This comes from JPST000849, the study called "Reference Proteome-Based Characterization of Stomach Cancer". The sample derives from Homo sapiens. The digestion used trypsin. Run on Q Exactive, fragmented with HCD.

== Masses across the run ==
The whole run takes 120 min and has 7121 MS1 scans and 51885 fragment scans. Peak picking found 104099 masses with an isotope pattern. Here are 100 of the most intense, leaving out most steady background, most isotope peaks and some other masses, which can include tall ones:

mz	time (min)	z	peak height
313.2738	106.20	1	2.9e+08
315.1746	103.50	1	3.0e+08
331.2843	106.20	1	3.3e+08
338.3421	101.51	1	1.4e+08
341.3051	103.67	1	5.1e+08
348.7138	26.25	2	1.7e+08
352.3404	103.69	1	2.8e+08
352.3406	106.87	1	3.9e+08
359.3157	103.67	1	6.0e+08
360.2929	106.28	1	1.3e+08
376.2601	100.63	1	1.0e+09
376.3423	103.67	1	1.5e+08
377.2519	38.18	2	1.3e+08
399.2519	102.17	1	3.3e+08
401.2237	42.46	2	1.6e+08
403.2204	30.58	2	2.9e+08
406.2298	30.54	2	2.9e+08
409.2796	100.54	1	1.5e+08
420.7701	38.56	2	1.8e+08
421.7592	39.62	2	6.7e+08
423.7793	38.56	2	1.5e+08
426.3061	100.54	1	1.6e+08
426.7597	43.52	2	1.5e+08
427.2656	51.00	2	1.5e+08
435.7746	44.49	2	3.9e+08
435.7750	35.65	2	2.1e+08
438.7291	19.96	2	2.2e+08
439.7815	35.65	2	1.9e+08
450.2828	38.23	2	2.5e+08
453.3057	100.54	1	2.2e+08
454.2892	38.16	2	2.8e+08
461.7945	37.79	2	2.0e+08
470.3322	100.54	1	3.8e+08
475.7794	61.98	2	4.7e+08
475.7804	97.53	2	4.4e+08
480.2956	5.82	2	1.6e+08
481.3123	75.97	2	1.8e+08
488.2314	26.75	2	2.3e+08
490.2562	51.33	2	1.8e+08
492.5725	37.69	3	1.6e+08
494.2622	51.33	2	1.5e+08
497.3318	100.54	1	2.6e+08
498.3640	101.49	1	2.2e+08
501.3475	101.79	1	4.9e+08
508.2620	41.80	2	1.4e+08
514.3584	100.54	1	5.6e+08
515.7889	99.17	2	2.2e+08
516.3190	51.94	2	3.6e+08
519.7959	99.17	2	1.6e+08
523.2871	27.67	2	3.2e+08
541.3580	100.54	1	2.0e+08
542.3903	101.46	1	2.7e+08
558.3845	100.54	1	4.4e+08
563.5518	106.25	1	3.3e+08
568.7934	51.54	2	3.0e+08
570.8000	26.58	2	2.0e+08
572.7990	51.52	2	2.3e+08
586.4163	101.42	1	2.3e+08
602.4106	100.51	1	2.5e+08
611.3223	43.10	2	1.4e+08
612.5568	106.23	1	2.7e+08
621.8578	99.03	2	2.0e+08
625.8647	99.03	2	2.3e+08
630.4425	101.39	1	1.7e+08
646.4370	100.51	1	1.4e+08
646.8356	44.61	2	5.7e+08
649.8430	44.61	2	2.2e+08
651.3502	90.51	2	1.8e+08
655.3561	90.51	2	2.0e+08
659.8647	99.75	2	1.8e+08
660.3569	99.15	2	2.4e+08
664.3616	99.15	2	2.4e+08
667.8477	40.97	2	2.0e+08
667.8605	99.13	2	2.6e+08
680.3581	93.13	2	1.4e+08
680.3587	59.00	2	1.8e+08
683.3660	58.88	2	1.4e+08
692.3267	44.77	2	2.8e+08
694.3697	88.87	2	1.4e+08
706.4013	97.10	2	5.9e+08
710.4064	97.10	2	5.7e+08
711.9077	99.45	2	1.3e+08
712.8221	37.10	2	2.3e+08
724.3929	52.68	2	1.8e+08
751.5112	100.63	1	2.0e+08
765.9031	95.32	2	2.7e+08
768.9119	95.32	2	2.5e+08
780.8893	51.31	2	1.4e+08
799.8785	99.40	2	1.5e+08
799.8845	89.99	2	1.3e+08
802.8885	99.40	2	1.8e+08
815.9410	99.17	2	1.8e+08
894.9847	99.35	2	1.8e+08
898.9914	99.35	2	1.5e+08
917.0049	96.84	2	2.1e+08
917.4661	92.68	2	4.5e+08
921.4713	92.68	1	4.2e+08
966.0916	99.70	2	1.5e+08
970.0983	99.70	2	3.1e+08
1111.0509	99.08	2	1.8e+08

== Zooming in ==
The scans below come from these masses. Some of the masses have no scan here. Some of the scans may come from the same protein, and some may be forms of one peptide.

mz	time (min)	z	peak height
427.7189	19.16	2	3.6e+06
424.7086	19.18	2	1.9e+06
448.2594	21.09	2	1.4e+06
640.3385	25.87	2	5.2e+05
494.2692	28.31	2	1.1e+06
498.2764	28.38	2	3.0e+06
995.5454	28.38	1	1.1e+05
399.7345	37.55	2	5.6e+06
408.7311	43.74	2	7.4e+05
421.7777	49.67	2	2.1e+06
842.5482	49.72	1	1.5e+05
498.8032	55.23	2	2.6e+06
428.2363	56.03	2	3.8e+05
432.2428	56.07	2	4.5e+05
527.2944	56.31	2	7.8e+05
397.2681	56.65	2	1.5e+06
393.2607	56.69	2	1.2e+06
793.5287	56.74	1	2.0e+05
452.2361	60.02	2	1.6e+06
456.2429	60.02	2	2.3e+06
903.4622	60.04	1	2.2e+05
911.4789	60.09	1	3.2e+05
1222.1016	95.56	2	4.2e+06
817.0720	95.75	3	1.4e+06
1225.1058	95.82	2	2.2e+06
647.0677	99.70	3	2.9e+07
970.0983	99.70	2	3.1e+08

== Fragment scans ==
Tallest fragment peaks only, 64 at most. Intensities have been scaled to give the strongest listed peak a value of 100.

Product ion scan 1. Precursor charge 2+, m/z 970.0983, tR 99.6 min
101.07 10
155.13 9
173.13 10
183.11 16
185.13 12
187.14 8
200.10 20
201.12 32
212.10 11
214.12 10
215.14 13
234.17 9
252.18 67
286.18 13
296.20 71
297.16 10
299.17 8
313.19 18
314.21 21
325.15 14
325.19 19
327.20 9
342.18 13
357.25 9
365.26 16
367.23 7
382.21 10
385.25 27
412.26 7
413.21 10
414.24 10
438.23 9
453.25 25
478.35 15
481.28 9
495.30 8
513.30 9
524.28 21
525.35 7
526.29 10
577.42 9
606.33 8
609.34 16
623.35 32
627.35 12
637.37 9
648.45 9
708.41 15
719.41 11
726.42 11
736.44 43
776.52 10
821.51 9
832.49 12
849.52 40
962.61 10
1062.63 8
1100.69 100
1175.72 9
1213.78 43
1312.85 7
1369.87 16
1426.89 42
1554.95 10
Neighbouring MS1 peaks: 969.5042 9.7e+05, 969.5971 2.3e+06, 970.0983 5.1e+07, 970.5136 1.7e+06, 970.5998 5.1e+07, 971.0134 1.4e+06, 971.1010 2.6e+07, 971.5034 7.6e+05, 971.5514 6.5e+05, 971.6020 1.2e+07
Labelled peaks: 155.13 y1 +K(+8) | 252.18 y2 +P | 365.26 y3 +L | 478.35 y4 +L | 577.42 y5 +V | 648.45 y6 +A | 776.52 y7 +Q | 1100.69 y10 +PNI | 1213.78 y11 +L | 1312.85 y12 +V | 1369.87 y13 +G | 1426.89 y14 +G | 1554.95 y15 +Q | 201.12 b2 +VT | 314.21 b3 +I | 385.25 b4 +A | 513.30 b5 +Q | 627.35 b7 +GG | 726.42 b8 +V | 234.17 y2-H2O | 183.11 b2-H2O | 296.20 b3-H2O | 367.23 b4-H2O | 495.30 b5-H2O | 609.34 b7-H2O | 708.41 b8-H2O | 173.13 a2 | 357.25 a4 | 185.13 internal-IA | 187.14 internal-TI-CO | 200.10 internal-AQ | 212.10 internal-PN | 214.12 internal-GGV | 215.14 internal-TI | 286.18 internal-TIA | 299.17 internal-QAV | 313.19 internal-IAQ | 325.19 internal-LPN | 327.20 internal-GGVL | 342.18 internal-QGGV | 412.26 internal-IQAV | 414.24 internal-TIAQ | 453.25 internal-PNIQ | 524.28 internal-PNIQA | 623.35 internal-PNIQAV | 101.07 Imm-Q
Shortlist:
1. VTIAQGGVLPNIQAVLLPK(+8)	0.99
From: Histone H2AX (H2AX, P16104) (or a close relative)

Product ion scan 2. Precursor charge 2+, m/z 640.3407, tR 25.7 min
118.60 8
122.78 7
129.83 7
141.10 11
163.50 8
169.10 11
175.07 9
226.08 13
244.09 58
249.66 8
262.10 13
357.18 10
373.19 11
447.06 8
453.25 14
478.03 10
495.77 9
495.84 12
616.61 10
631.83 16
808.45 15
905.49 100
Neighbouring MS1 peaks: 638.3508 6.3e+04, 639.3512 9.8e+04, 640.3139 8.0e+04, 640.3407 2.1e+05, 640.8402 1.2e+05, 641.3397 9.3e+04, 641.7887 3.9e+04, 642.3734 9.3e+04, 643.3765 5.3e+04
Labelled peaks: 808.45 y7 | 905.49 y8 +P | 453.25 y8(2+) | 175.07 b2 +SS | 262.10 b3 +S | 244.09 b3-H2O | 357.18 b4-H2O | 631.83 precursor-NH3(2+) | 141.10 internal-PA-CO | 169.10 internal-PA
Shortlist:
1. SSSLPASQNNLR(+6)	0.85
From: ADP-ribosylation factor-like protein 2-binding protein (ARL2BP, Q9Y2Y0)

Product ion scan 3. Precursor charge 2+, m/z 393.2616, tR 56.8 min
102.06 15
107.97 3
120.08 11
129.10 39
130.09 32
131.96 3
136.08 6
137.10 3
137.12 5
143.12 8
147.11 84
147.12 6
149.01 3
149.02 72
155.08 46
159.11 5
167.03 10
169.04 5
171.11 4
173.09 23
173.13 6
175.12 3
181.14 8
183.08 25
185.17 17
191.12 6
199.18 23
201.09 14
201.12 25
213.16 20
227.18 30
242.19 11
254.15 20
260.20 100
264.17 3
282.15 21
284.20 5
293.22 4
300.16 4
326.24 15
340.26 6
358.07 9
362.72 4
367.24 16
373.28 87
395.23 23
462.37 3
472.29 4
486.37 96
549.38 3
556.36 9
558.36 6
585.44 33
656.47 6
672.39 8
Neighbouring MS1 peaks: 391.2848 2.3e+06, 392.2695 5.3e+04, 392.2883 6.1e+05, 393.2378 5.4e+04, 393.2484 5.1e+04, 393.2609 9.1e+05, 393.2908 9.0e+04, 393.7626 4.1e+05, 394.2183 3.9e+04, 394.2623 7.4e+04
Labelled peaks: 147.11 y1 +K | 260.20 y2 +L | 373.28 y3 +L | 486.37 y4 +L | 585.44 y5 +V | 293.22 y5(2+) | 656.47 y6 +A | 201.09 b2 +EA | 300.16 b3 +V | 129.10 y1-H2O | 130.09 y1-NH3 | 242.19 y2-H2O | 183.08 b2-H2O | 282.15 b3-H2O | 395.23 b4-H2O | 102.06 a1 | 173.09 a2 | 143.12 internal-AV-CO | 171.11 internal-AV | 185.17 internal-VL-CO | 199.18 internal-LL-CO | 213.16 internal-VL | 227.18 internal-LL | 284.20 internal-AVL | 326.24 internal-VLL | 340.26 internal-LLL
Shortlist:
1. EAVLLLK	0.99
From: Large ribosomal subunit protein uL4 (RPL4, P36578)

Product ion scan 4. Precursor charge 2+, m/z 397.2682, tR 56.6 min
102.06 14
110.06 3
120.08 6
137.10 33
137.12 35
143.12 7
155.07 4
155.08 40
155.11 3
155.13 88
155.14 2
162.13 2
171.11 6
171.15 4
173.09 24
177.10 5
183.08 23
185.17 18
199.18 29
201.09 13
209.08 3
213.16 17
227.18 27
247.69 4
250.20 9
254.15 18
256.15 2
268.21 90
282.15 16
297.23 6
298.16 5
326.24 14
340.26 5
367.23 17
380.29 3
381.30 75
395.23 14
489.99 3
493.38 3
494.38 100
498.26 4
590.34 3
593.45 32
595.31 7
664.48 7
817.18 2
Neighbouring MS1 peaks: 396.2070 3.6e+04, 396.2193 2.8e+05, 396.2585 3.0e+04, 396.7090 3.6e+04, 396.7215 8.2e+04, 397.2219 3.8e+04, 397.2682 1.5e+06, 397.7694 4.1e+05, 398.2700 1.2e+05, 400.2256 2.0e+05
Relative to scan 3, the neutral mass is about 8.01 Da heavier. Shared peaks include that scan's b2. Moved by the same mass: scan 3's y1 to 155.13, y2 to 268.21, y3 to 381.30, y4 to 494.38, y5 to 593.45.
Labelled peaks: 155.13 y1 +K(+8) | 268.21 y2 +L | 381.30 y3 +L | 494.38 y4 +L | 247.69 y4(2+) | 593.45 y5 +V | 297.23 y5(2+) | 664.48 y6 +A | 201.09 b2 +EA | 137.12 y1-H2O | 250.20 y2-H2O | 183.08 b2-H2O | 282.15 b3-H2O | 395.23 b4-H2O | 102.06 a1 | 173.09 a2 | 143.12 internal-AV-CO | 171.11 internal-AV | 185.17 internal-VL-CO | 199.18 internal-LL-CO | 213.16 internal-VL | 227.18 internal-LL | 326.24 internal-VLL | 340.26 internal-LLL
Shortlist:
1. EAVLLLK(+8)	0.99
From: Large ribosomal subunit protein uL4 (RPL4, P36578)

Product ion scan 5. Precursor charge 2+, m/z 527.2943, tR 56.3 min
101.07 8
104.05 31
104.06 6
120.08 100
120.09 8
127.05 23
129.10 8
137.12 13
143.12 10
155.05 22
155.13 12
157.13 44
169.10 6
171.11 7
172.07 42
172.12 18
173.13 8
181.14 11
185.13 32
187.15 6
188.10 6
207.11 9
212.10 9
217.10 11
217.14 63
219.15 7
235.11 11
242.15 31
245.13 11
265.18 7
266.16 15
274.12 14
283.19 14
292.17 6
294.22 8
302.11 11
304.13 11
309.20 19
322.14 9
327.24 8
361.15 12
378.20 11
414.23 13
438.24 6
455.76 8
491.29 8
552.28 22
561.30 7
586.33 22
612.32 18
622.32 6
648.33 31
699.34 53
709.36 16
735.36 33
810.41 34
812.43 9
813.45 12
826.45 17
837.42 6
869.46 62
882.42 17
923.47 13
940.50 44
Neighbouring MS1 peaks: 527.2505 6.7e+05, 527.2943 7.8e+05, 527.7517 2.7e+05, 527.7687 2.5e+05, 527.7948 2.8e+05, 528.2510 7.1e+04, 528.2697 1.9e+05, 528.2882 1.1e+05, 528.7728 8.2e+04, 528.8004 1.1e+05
Labelled peaks: 181.14 y1 +R(+6) | 309.20 y2 +Q | 438.24 y3 +E | 552.28 y4 +N | 812.43 y6 +LF | 869.46 y7 +G | 940.50 y8 +A | 185.13 b2 +LA | 242.15 b3 +G | 292.17 y2-NH3 | 923.47 y8-NH3 | 157.13 a2 | 101.07 Imm-Q | 120.08 Imm-F
Shortlist:
1. LAGLFNEQR(+6)	0.99
From: Hypoxia up-regulated protein 1 (HYOU1, Q9Y4L1)

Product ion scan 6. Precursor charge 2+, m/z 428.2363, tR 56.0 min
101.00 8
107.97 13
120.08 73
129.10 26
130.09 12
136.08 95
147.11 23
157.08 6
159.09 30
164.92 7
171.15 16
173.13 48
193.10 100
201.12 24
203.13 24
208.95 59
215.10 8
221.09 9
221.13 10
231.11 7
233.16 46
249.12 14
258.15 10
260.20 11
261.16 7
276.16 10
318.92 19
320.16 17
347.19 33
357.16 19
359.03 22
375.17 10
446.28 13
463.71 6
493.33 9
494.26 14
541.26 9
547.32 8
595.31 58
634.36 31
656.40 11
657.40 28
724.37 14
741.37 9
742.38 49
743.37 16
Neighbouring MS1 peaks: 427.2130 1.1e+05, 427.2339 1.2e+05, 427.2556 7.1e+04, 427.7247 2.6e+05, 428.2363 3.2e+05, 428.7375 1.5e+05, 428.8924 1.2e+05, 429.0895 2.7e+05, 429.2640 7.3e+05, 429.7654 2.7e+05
Labelled peaks: 147.11 y1 +K | 276.16 y2 +E | 347.19 y3 +A | 494.26 y4 +F | 595.31 y5 +T | 742.38 y6 +F | 261.16 b2 +IF | 129.10 y1-H2O | 130.09 y1-NH3 | 258.15 y2-H2O | 724.37 y6-H2O | 233.16 a2 | 320.16 internal-TFA | 120.08 Imm-F
Shortlist:
1. IFTFAEK	0.99
From: Tyrosine--tRNA ligase, cytoplasmic (YARS1, P54577)

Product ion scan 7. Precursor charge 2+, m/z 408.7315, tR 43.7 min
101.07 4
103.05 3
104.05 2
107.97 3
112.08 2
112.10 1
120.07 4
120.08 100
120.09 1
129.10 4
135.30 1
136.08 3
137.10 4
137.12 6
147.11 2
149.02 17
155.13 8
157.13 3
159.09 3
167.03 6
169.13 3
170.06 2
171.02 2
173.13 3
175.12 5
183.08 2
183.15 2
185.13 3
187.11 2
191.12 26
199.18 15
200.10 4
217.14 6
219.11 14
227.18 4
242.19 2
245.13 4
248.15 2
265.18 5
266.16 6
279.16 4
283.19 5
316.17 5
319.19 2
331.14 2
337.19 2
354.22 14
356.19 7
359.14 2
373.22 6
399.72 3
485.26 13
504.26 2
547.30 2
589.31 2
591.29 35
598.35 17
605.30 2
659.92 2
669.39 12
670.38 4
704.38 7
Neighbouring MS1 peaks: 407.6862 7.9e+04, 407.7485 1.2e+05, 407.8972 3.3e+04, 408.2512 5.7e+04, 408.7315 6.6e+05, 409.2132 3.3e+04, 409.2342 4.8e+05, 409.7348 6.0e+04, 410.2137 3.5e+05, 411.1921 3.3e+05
Labelled peaks: 155.13 y1 +K(+8) | 283.19 y2 +Q | 354.22 y3 +A | 485.26 y4 +M | 598.35 y5 +L | 669.39 y6 +A | 219.11 b2 +FA | 137.12 y1-H2O | 265.18 y2-H2O | 266.16 y2-NH3 | 337.19 y3-NH3 | 191.12 a2 | 157.13 internal-AL-CO | 185.13 internal-AL | 200.10 internal-AQ | 217.14 internal-LM-CO | 245.13 internal-LM | 316.17 internal-ALM | 331.14 internal-MAQ | 101.07 Imm-Q | 104.05 Imm-M | 120.08 Imm-F
Shortlist:
1. FALMAQK(+8)	0.99
From: Complex I assembly factor ACAD9, mitochondrial (ACAD9, Q9H845)

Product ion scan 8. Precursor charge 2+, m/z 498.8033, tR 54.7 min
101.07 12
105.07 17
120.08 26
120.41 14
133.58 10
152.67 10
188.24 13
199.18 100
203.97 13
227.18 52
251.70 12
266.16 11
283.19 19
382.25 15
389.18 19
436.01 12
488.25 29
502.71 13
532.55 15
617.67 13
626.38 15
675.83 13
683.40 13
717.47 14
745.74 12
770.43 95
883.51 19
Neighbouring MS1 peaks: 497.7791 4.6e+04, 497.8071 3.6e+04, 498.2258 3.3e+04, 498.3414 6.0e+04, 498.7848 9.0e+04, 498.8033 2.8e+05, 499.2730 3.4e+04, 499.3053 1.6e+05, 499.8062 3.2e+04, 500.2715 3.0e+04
Labelled peaks: 283.19 y2 +QK(+8) | 382.25 y3 +V | 626.38 y5 +PF | 683.40 y6 +G | 770.43 y7 +S | 883.51 y8 +L | 227.18 b2 +IL | 266.16 y2-NH3 | 199.18 a2 | 389.18 internal-SGPF | 101.07 Imm-Q | 120.08 Imm-F
Shortlist:
1. ILSGPFVQK(+8)	0.99
From: Trifunctional purine biosynthetic protein adenosine-3 (GART, P22102)

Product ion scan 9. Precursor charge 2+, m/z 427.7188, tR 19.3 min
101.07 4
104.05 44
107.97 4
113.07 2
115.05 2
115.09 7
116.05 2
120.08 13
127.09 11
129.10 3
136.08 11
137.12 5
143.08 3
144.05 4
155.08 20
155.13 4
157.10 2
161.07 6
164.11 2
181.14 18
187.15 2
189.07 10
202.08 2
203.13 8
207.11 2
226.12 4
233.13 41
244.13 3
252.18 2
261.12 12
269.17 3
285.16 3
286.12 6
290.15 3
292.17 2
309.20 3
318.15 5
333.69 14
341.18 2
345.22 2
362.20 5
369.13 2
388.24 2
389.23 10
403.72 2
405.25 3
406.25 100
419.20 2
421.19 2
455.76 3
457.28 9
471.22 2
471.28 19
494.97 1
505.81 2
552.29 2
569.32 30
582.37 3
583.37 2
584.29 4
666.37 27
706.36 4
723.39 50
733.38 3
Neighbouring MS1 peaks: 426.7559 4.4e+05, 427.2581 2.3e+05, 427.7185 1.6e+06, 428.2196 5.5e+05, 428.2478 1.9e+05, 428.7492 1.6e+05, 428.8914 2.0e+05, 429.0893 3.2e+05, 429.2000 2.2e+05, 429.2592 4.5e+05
Labelled peaks: 181.14 y1 +R(+6) | 309.20 y2 +Q | 406.25 y3 +P | 569.32 y4 +Y | 285.16 y4(2+) | 666.37 y5 +P | 333.69 y5(2+) | 723.39 y6 +G | 362.20 y6(2+) | 189.07 b2 +MG | 286.12 b3 +P | 164.11 y1-NH3 | 292.17 y2-NH3 | 388.24 y3-H2O | 389.23 y3-NH3 | 552.29 y4-NH3 | 706.36 y6-NH3 | 161.07 a2 | 419.20 precursor-NH3(2+) | 127.09 internal-GP-CO | 155.08 internal-GP | 226.12 internal-PQ | 233.13 internal-PY-CO | 261.12 internal-PY | 318.15 internal-GPY | 101.07 Imm-Q | 104.05 Imm-M | 136.08 Imm-Y
Shortlist:
1. MGPYPQR(+6)	0.99
From: Hypoxia up-regulated protein 1 (HYOU1, Q9Y4L1)

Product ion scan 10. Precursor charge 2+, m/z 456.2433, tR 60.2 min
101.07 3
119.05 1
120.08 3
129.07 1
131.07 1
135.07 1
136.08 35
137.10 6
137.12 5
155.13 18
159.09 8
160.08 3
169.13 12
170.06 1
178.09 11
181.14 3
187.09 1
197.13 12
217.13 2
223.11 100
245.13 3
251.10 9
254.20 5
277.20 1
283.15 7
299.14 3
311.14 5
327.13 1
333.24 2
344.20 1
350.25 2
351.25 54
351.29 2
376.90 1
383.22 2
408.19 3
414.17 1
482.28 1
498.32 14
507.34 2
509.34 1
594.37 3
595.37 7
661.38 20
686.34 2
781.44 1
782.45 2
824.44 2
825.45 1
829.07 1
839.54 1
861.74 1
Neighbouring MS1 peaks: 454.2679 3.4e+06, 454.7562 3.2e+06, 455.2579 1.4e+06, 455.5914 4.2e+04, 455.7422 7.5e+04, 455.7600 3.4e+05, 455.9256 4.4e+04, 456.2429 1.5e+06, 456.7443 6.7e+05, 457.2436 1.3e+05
Labelled peaks: 155.13 y1 +K(+8) | 254.20 y2 +V | 351.25 y3 +P | 498.32 y4 +F | 661.38 y5 +Y | 251.10 b2 +SY | 414.17 b3 +Y | 137.12 y1-H2O | 333.24 y3-H2O | 223.11 a2 | 169.13 internal-PV-CO | 197.13 internal-PV | 217.13 internal-FP-CO | 245.13 internal-FP | 283.15 internal-YF-CO | 299.14 internal-YY-CO | 311.14 internal-YF | 327.13 internal-YY | 344.20 internal-FPV | 408.19 internal-YFP | 120.08 Imm-F | 136.08 Imm-Y
Shortlist:
1. SYYFPVK(+8)	0.99
From: Splicing factor 3B subunit 3 (SF3B3, Q15393)

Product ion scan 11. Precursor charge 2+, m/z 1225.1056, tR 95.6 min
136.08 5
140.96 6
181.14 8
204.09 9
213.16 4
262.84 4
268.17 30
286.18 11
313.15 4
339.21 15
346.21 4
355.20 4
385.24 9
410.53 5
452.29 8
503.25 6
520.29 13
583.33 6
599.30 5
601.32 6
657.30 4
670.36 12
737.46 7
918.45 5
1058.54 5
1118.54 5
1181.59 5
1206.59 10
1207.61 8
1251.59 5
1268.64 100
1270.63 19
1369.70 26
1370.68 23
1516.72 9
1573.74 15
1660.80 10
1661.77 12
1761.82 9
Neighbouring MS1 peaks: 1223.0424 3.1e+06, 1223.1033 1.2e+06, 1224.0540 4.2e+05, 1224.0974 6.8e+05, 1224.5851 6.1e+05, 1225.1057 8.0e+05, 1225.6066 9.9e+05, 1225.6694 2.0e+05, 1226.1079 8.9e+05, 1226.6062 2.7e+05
Labelled peaks: 181.14 y1 +R(+6) | 268.17 y2 +S | 339.21 y3 +A | 452.29 y4 +I | 583.33 y5 +M | 670.36 y6 +S | 1268.64 y14 | 1369.70 y15 +T | 1516.72 y16 +F | 1573.74 y17 +G | 1660.80 y18 +S | 1761.82 y19 +T | 286.18 b3 +ATL | 385.24 b4 +V | 601.32 b6 +ES | 1181.59 b12 | 1251.59 y14-NH3 | 313.15 internal-TPGG
Shortlist:
1. ATLVESSTSGFTPGGGGSSVSMIASR(+6)	0.99
From: Nuclear autoantigenic sperm protein (NASP, P49321)

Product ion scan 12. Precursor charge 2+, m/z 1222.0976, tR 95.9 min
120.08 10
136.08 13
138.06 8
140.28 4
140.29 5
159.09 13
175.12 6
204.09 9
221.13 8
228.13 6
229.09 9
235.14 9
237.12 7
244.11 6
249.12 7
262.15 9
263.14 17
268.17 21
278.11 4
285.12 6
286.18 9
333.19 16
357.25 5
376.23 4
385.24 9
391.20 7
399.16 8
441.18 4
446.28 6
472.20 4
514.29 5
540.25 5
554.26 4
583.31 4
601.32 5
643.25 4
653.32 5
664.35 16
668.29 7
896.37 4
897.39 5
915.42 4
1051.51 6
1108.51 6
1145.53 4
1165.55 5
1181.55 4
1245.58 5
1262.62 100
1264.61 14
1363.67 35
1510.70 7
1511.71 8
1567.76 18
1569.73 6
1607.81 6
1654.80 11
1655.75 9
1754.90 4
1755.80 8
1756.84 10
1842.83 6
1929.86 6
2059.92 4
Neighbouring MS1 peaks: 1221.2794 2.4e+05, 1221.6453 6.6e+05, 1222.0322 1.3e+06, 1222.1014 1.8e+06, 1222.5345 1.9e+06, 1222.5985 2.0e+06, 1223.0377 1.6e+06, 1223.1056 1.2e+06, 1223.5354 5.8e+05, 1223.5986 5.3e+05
Relative to scan 11, the neutral mass is about 6.02 Da lighter. Recurring here: that scan's b3, b4 and b6. Shifted by that mass: scan 11's y1 to 175.12, y2 to 262.15, y3 to 333.19, y4 to 446.28, y6 to 664.35.
Labelled peaks: 175.12 y1 +R | 262.15 y2 +S | 333.19 y3 +A | 446.28 y4 +I | 664.35 y6 +SM | 1051.51 y11 | 1165.55 y13 +GG | 1262.62 y14 +P | 1363.67 y15 +T | 1567.76 y17 +GF | 1654.80 y18 +S | 286.18 b3 +ATL | 385.24 b4 +V | 514.29 b5 +E | 601.32 b6 +S | 1245.58 y14-NH3 | 268.17 b3-H2O | 583.31 b6-H2O | 357.25 a4 | 221.13 internal-FT-CO | 229.09 internal-GGGG | 249.12 internal-FT | 120.08 Imm-F
Shortlist:
1. ATLVESSTSGFTPGGGGSSVSMIASR	0.99
From: Nuclear autoantigenic sperm protein (NASP, P49321)

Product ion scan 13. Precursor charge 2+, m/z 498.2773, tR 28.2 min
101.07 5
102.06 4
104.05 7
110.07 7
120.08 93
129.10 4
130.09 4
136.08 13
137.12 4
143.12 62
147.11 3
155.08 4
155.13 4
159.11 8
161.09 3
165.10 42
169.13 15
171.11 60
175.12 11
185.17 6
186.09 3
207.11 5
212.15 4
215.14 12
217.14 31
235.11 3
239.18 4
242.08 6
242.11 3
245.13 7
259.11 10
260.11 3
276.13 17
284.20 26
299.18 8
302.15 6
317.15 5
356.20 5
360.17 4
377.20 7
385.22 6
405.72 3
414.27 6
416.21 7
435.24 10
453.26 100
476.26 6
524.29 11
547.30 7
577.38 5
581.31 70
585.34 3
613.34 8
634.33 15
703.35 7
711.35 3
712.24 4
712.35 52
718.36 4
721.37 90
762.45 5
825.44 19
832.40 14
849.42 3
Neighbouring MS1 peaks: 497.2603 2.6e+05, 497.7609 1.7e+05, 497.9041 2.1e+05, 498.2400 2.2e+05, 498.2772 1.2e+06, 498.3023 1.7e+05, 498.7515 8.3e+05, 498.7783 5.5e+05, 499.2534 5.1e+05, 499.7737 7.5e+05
Labelled peaks: 155.13 y1 +K(+8) | 212.15 y2 +G | 299.18 y3 +S | 356.20 y4 +G | 453.26 y5 +P | 524.29 y6 +A | 581.31 y7 +G | 712.35 y8 +M | 825.44 y9 +I | 171.11 b2 +AV | 284.20 b3 +I | 137.12 y1-H2O | 435.24 y5-H2O | 143.12 a2 | 155.08 internal-PG | 217.14 internal-IM-CO | 242.11 internal-PGS | 245.13 internal-IM | 260.11 internal-MGA | 302.15 internal-IMG | 104.05 Imm-M
Shortlist:
1. AVIMGAPGSGK(+8)	0.99
From: GTP:AMP phosphotransferase AK3, mitochondrial (AK3, Q9UIJ7)

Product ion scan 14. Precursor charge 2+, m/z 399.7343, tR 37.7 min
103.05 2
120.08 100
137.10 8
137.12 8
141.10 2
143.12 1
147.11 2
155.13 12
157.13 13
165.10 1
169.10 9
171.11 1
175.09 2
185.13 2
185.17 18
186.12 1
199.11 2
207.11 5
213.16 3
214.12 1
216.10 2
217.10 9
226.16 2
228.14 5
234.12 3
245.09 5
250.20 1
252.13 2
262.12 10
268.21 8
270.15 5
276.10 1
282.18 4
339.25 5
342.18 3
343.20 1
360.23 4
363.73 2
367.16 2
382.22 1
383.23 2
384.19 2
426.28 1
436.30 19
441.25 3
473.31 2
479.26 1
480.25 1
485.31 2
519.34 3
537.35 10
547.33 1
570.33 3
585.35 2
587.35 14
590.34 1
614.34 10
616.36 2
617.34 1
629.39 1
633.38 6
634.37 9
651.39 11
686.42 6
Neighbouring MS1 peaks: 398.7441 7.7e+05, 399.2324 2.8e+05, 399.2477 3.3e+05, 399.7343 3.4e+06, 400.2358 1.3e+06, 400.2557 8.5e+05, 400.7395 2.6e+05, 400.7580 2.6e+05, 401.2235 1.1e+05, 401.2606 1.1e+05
Labelled peaks: 155.13 y1 +K(+8) | 268.21 y2 +L | 339.25 y3 +A | 436.30 y4 +P | 537.35 y5 +T | 651.39 y6 +N | 262.12 b2 +FN | 137.12 y1-H2O | 250.20 y2-H2O | 519.34 y5-H2O | 633.38 y6-H2O | 634.37 y6-NH3 | 245.09 b2-NH3 | 234.12 a2 | 141.10 internal-PA-CO | 157.13 internal-AL-CO | 169.10 internal-PA | 171.11 internal-TP-CO | 185.13 internal-AL | 199.11 internal-TP | 216.10 internal-NT | 252.13 internal-TPA-H2O | 270.15 internal-TPA | 282.18 internal-PAL | 383.23 internal-TPAL | 384.19 internal-NTPA | 120.08 Imm-F
Shortlist:
1. FNTPALK(+8)	0.99
From: Tyrosine--tRNA ligase, cytoplasmic (YARS1, P54577)

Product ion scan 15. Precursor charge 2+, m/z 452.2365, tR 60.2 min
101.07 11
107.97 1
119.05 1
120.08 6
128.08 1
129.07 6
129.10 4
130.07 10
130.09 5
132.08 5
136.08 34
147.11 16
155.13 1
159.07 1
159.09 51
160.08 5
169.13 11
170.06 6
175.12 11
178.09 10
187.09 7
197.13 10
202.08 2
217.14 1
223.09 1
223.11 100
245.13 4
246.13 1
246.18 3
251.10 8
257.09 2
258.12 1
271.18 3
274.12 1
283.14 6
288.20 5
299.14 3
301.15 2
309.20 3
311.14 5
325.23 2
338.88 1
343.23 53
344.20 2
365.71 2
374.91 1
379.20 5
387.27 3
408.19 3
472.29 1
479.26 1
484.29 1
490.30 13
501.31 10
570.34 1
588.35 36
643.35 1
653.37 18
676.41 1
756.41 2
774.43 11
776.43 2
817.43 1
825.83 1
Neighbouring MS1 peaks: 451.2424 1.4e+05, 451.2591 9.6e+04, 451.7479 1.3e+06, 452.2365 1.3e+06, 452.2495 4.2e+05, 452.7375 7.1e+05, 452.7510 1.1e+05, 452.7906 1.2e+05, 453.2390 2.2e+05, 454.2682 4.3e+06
Compared with scan 10, the neutral mass is about 8.01 Da lighter. The peaks in common include scan 10's b2. Moved by the same mass: scan 10's y1 to 147.11, y2 to 246.18, y3 to 343.23, y4 to 490.30, y5 to 653.37.
Labelled peaks: 147.11 y1 +K | 246.18 y2 +V | 343.23 y3 +P | 490.30 y4 +F | 653.37 y5 +Y | 251.10 b2 +SY | 129.10 y1-H2O | 130.09 y1-NH3 | 325.23 y3-H2O | 472.29 y4-H2O | 223.11 a2 | 169.13 internal-PV-CO | 197.13 internal-PV | 217.14 internal-FP-CO | 245.13 internal-FP | 283.14 internal-YF-CO | 311.14 internal-YF | 344.20 internal-FPV | 408.19 internal-YFP | 120.08 Imm-F | 136.08 Imm-Y
Shortlist:
1. SYYFPVK	0.98
From: Splicing factor 3B subunit 3 (SF3B3, Q15393)
Apparently also in the isolation window: GAWSNVLR (2+), giving 129.07 b2 | 175.12 y1 | 288.20 y2 | 387.27 y3 | 501.31 y4 | 588.35 y5 | 774.43 y6

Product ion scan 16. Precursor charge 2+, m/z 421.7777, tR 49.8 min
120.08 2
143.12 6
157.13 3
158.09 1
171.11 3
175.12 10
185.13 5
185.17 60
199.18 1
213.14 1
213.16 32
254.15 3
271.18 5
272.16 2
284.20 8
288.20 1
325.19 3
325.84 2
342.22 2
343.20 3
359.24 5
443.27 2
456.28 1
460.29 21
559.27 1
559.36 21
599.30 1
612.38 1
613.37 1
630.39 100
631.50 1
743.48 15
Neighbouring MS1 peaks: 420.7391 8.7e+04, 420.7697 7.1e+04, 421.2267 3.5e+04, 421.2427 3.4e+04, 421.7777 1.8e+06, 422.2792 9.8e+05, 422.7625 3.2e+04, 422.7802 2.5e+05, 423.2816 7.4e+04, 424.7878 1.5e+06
Labelled peaks: 175.12 y1 +R | 288.20 y2 +I | 359.24 y3 +A | 460.29 y4 +T | 559.36 y5 +V | 630.39 y6 +A | 743.48 y7 +L | 213.16 b2 +VL | 284.20 b3 +A | 158.09 y1-NH3 | 271.18 y2-NH3 | 342.22 y3-NH3 | 443.27 y4-NH3 | 612.38 y6-H2O | 613.37 y6-NH3 | 185.17 a2 | 143.12 internal-AV-CO | 157.13 internal-LA-CO | 171.11 internal-AV | 185.13 internal-LA | 254.15 internal-AVT-H2O | 272.16 internal-AVT | 343.20 internal-AVTA
Shortlist:
1. VLAVTAIR	0.99
From: Trifunctional purine biosynthetic protein adenosine-3 (GART, P22102)

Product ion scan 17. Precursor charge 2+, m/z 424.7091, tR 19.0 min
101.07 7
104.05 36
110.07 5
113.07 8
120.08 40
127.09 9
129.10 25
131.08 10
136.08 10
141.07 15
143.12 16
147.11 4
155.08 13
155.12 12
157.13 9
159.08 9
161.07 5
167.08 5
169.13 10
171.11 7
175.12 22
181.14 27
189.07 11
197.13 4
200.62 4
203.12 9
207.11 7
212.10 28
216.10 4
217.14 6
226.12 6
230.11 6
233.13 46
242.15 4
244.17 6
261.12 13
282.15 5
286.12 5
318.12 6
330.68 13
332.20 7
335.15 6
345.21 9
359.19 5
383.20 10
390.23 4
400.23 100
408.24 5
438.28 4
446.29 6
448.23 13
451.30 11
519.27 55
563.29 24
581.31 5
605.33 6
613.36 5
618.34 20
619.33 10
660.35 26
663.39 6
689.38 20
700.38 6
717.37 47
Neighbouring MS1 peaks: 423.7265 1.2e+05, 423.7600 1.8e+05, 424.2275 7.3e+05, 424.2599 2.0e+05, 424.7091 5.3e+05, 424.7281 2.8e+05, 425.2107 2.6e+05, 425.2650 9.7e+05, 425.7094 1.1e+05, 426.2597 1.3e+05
Compared with scan 9, the neutral mass is about 6.02 Da lighter. The peaks in common include scan 9's b2 and b3. Moved by the same mass, divided by the ion's charge: scan 9's y1 to 175.12, y3 to 400.23, y4 to 563.29, y4(2+) to 282.15, y5 to 660.35.
Labelled peaks: 175.12 y1 +R | 400.23 y3 +PQ | 563.29 y4 +Y | 282.15 y4(2+) | 660.35 y5 +P | 330.68 y5(2+) | 717.37 y6 +G | 359.19 y6(2+) | 189.07 b2 +MG | 286.12 b3 +P | 383.20 y3-NH3 | 161.07 a2 | 101.07 Imm-Q | 104.05 Imm-M | 136.08 Imm-Y
Shortlist:
1. MGPYPQR	0.95
From: Hypoxia up-regulated protein 1 (HYOU1, Q9Y4L1)

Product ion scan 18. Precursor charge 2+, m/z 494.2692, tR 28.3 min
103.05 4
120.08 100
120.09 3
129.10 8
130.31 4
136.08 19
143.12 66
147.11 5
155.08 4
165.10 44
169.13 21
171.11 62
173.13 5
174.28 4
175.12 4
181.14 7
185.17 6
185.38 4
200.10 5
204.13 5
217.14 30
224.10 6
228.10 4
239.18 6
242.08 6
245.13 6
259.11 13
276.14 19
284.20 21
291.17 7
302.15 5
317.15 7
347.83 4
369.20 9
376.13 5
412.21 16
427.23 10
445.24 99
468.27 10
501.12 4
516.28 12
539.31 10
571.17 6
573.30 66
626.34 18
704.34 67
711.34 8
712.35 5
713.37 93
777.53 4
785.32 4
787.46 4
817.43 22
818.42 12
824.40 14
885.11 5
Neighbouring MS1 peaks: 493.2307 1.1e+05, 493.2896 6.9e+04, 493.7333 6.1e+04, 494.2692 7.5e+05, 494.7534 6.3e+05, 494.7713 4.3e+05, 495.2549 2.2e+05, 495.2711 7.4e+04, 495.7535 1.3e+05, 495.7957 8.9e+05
Relative to scan 13, the neutral mass is about 8.02 Da lighter. Recurring here: that scan's b2 and b3. Shifted by that mass: scan 13's y1 to 147.11, y2 to 204.13, y3 to 291.17, y5 to 445.24, y6 to 516.28.
Labelled peaks: 147.11 y1 +K | 204.13 y2 +G | 291.17 y3 +S | 445.24 y5 +PG | 516.28 y6 +A | 573.30 y7 +G | 704.34 y8 +M | 817.43 y9 +I | 171.11 b2 +AV | 284.20 b3 +I | 129.10 y1-H2O | 427.23 y5-H2O | 143.12 a2 | 155.08 internal-PG | 217.14 internal-IM-CO | 245.13 internal-IM | 302.15 internal-IMG
Shortlist:
1. AVIMGAPGSGK	0.99
From: GTP:AMP phosphotransferase AK3, mitochondrial (AK3, Q9UIJ7)

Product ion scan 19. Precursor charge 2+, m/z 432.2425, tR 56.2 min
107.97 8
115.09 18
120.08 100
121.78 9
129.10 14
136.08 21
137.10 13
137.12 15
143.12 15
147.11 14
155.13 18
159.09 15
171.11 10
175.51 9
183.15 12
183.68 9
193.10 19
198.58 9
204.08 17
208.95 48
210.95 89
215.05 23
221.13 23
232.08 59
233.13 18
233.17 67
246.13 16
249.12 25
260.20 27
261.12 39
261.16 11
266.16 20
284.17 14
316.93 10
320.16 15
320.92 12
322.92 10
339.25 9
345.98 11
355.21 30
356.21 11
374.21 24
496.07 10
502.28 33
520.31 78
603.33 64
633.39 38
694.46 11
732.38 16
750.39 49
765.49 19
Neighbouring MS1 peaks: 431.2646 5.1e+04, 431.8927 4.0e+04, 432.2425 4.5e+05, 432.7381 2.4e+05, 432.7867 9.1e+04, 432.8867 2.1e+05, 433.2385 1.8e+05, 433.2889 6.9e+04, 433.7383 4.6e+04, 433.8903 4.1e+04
Compared with scan 6, this peptide measures about 8.01 Da heavier. The peaks in common include scan 6's b2. Shifted by that mass: that scan's y1 to 155.13, y2 to 284.17, y3 to 355.21, y4 to 502.28, y5 to 603.33.
Labelled peaks: 155.13 y1 +K(+8) | 284.17 y2 +E | 355.21 y3 +A | 502.28 y4 +F | 603.33 y5 +T | 750.39 y6 +F | 261.16 b2 +IF | 137.12 y1-H2O | 266.16 y2-H2O | 732.38 y6-H2O | 233.17 a2 | 320.16 internal-TFA | 120.08 Imm-F
Shortlist:
1. IFTFAEK(+8)	0.99
From: Tyrosine--tRNA ligase, cytoplasmic (YARS1, P54577)

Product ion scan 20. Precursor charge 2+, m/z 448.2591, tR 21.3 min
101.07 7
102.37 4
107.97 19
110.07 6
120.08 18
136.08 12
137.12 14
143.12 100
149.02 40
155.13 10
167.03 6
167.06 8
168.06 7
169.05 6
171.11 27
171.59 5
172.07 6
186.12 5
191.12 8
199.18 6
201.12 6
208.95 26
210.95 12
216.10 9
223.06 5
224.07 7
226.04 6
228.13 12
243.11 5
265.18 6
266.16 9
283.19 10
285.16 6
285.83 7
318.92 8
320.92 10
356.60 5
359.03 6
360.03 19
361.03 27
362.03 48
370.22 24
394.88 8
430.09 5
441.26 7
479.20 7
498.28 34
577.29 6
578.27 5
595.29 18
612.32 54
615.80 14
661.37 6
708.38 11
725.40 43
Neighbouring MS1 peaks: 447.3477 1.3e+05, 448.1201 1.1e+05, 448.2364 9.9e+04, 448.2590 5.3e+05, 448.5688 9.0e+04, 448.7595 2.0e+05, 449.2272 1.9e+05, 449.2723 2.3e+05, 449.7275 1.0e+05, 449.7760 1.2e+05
Labelled peaks: 155.13 y1 +K(+8) | 283.19 y2 +Q | 370.22 y3 +S | 441.26 y4 +A | 498.28 y5 +G | 612.32 y6 +N | 725.40 y7 +L | 171.11 b2 +GL | 137.12 y1-H2O | 265.18 y2-H2O | 266.16 y2-NH3 | 595.29 y6-NH3 | 708.38 y7-NH3 | 143.12 a2 | 172.07 internal-NG | 216.10 internal-SQ | 228.13 internal-LN | 243.11 internal-NGA | 285.16 internal-LNG | 101.07 Imm-Q
Shortlist:
1. GLLNGASQK(+8)	0.99
From: Splicing factor 3B subunit 3 (SF3B3, Q15393)

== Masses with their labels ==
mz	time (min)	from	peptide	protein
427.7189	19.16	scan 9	MGPYPQR(+6)	HYOU1
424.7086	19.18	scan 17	MGPYPQR	HYOU1
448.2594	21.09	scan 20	GLLNGASQK(+8)	SF3B3
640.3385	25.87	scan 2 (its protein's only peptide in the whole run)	SSSLPASQNNLR(+6)	ARL2BP (rests on one peptide)
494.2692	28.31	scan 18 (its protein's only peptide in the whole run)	AVIMGAPGSGK	AK3 (rests on one peptide)
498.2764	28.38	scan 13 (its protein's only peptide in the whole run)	AVIMGAPGSGK(+8)	AK3 (rests on one peptide)
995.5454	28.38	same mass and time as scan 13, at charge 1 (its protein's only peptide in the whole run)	AVIMGAPGSGK(+8)	AK3 (rests on one peptide)
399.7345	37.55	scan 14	FNTPALK(+8)	YARS1
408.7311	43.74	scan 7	FALMAQK(+8)	ACAD9
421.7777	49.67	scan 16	VLAVTAIR	GART
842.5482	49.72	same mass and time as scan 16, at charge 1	VLAVTAIR	GART
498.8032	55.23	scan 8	ILSGPFVQK(+8)	GART
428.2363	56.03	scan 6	IFTFAEK	YARS1
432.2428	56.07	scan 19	IFTFAEK(+8)	YARS1
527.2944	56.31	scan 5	LAGLFNEQR(+6)	HYOU1
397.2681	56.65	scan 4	EAVLLLK(+8)	RPL4
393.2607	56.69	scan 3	EAVLLLK	RPL4
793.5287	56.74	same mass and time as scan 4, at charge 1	EAVLLLK(+8)	RPL4
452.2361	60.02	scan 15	SYYFPVK	SF3B3
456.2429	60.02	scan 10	SYYFPVK(+8)	SF3B3
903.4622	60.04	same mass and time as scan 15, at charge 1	SYYFPVK	SF3B3
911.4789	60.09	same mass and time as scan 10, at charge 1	SYYFPVK(+8)	SF3B3
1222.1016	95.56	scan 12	ATLVESSTSGFTPGGGGSSVSMIASR	NASP
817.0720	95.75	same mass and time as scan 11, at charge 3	ATLVESSTSGFTPGGGGSSVSMIASR(+6)	NASP
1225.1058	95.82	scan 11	ATLVESSTSGFTPGGGGSSVSMIASR(+6)	NASP
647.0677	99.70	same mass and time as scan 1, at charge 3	VTIAQGGVLPNIQAVLLPK(+8)	H2AX (or a close relative)
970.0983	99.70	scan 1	VTIAQGGVLPNIQAVLLPK(+8)	H2AX (or a close relative)

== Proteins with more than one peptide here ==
- Scans 5, 9 and 17: 2 peptides of Hypoxia up-regulated protein 1 (HYOU1, Q9Y4L1). These scans cover residues 283-291 and 473-479 of its 999 residues.
- Scans 6, 14 and 19: 2 peptides of Tyrosine--tRNA ligase, cytoplasmic (YARS1, P54577). These scans cover residues 191-197 and 328-334 of its 528 residues.
- Scans 8 and 16: 2 peptides of Trifunctional purine biosynthetic protein adenosine-3 (GART, P22102). These scans cover residues 386-393 and 898-906 of its 1010 residues.
- Scans 10, 15 and 20: 2 peptides of Splicing factor 3B subunit 3 (SF3B3, Q15393). These scans cover residues 1080-1088 and 1165-1171 of its 1217 residues.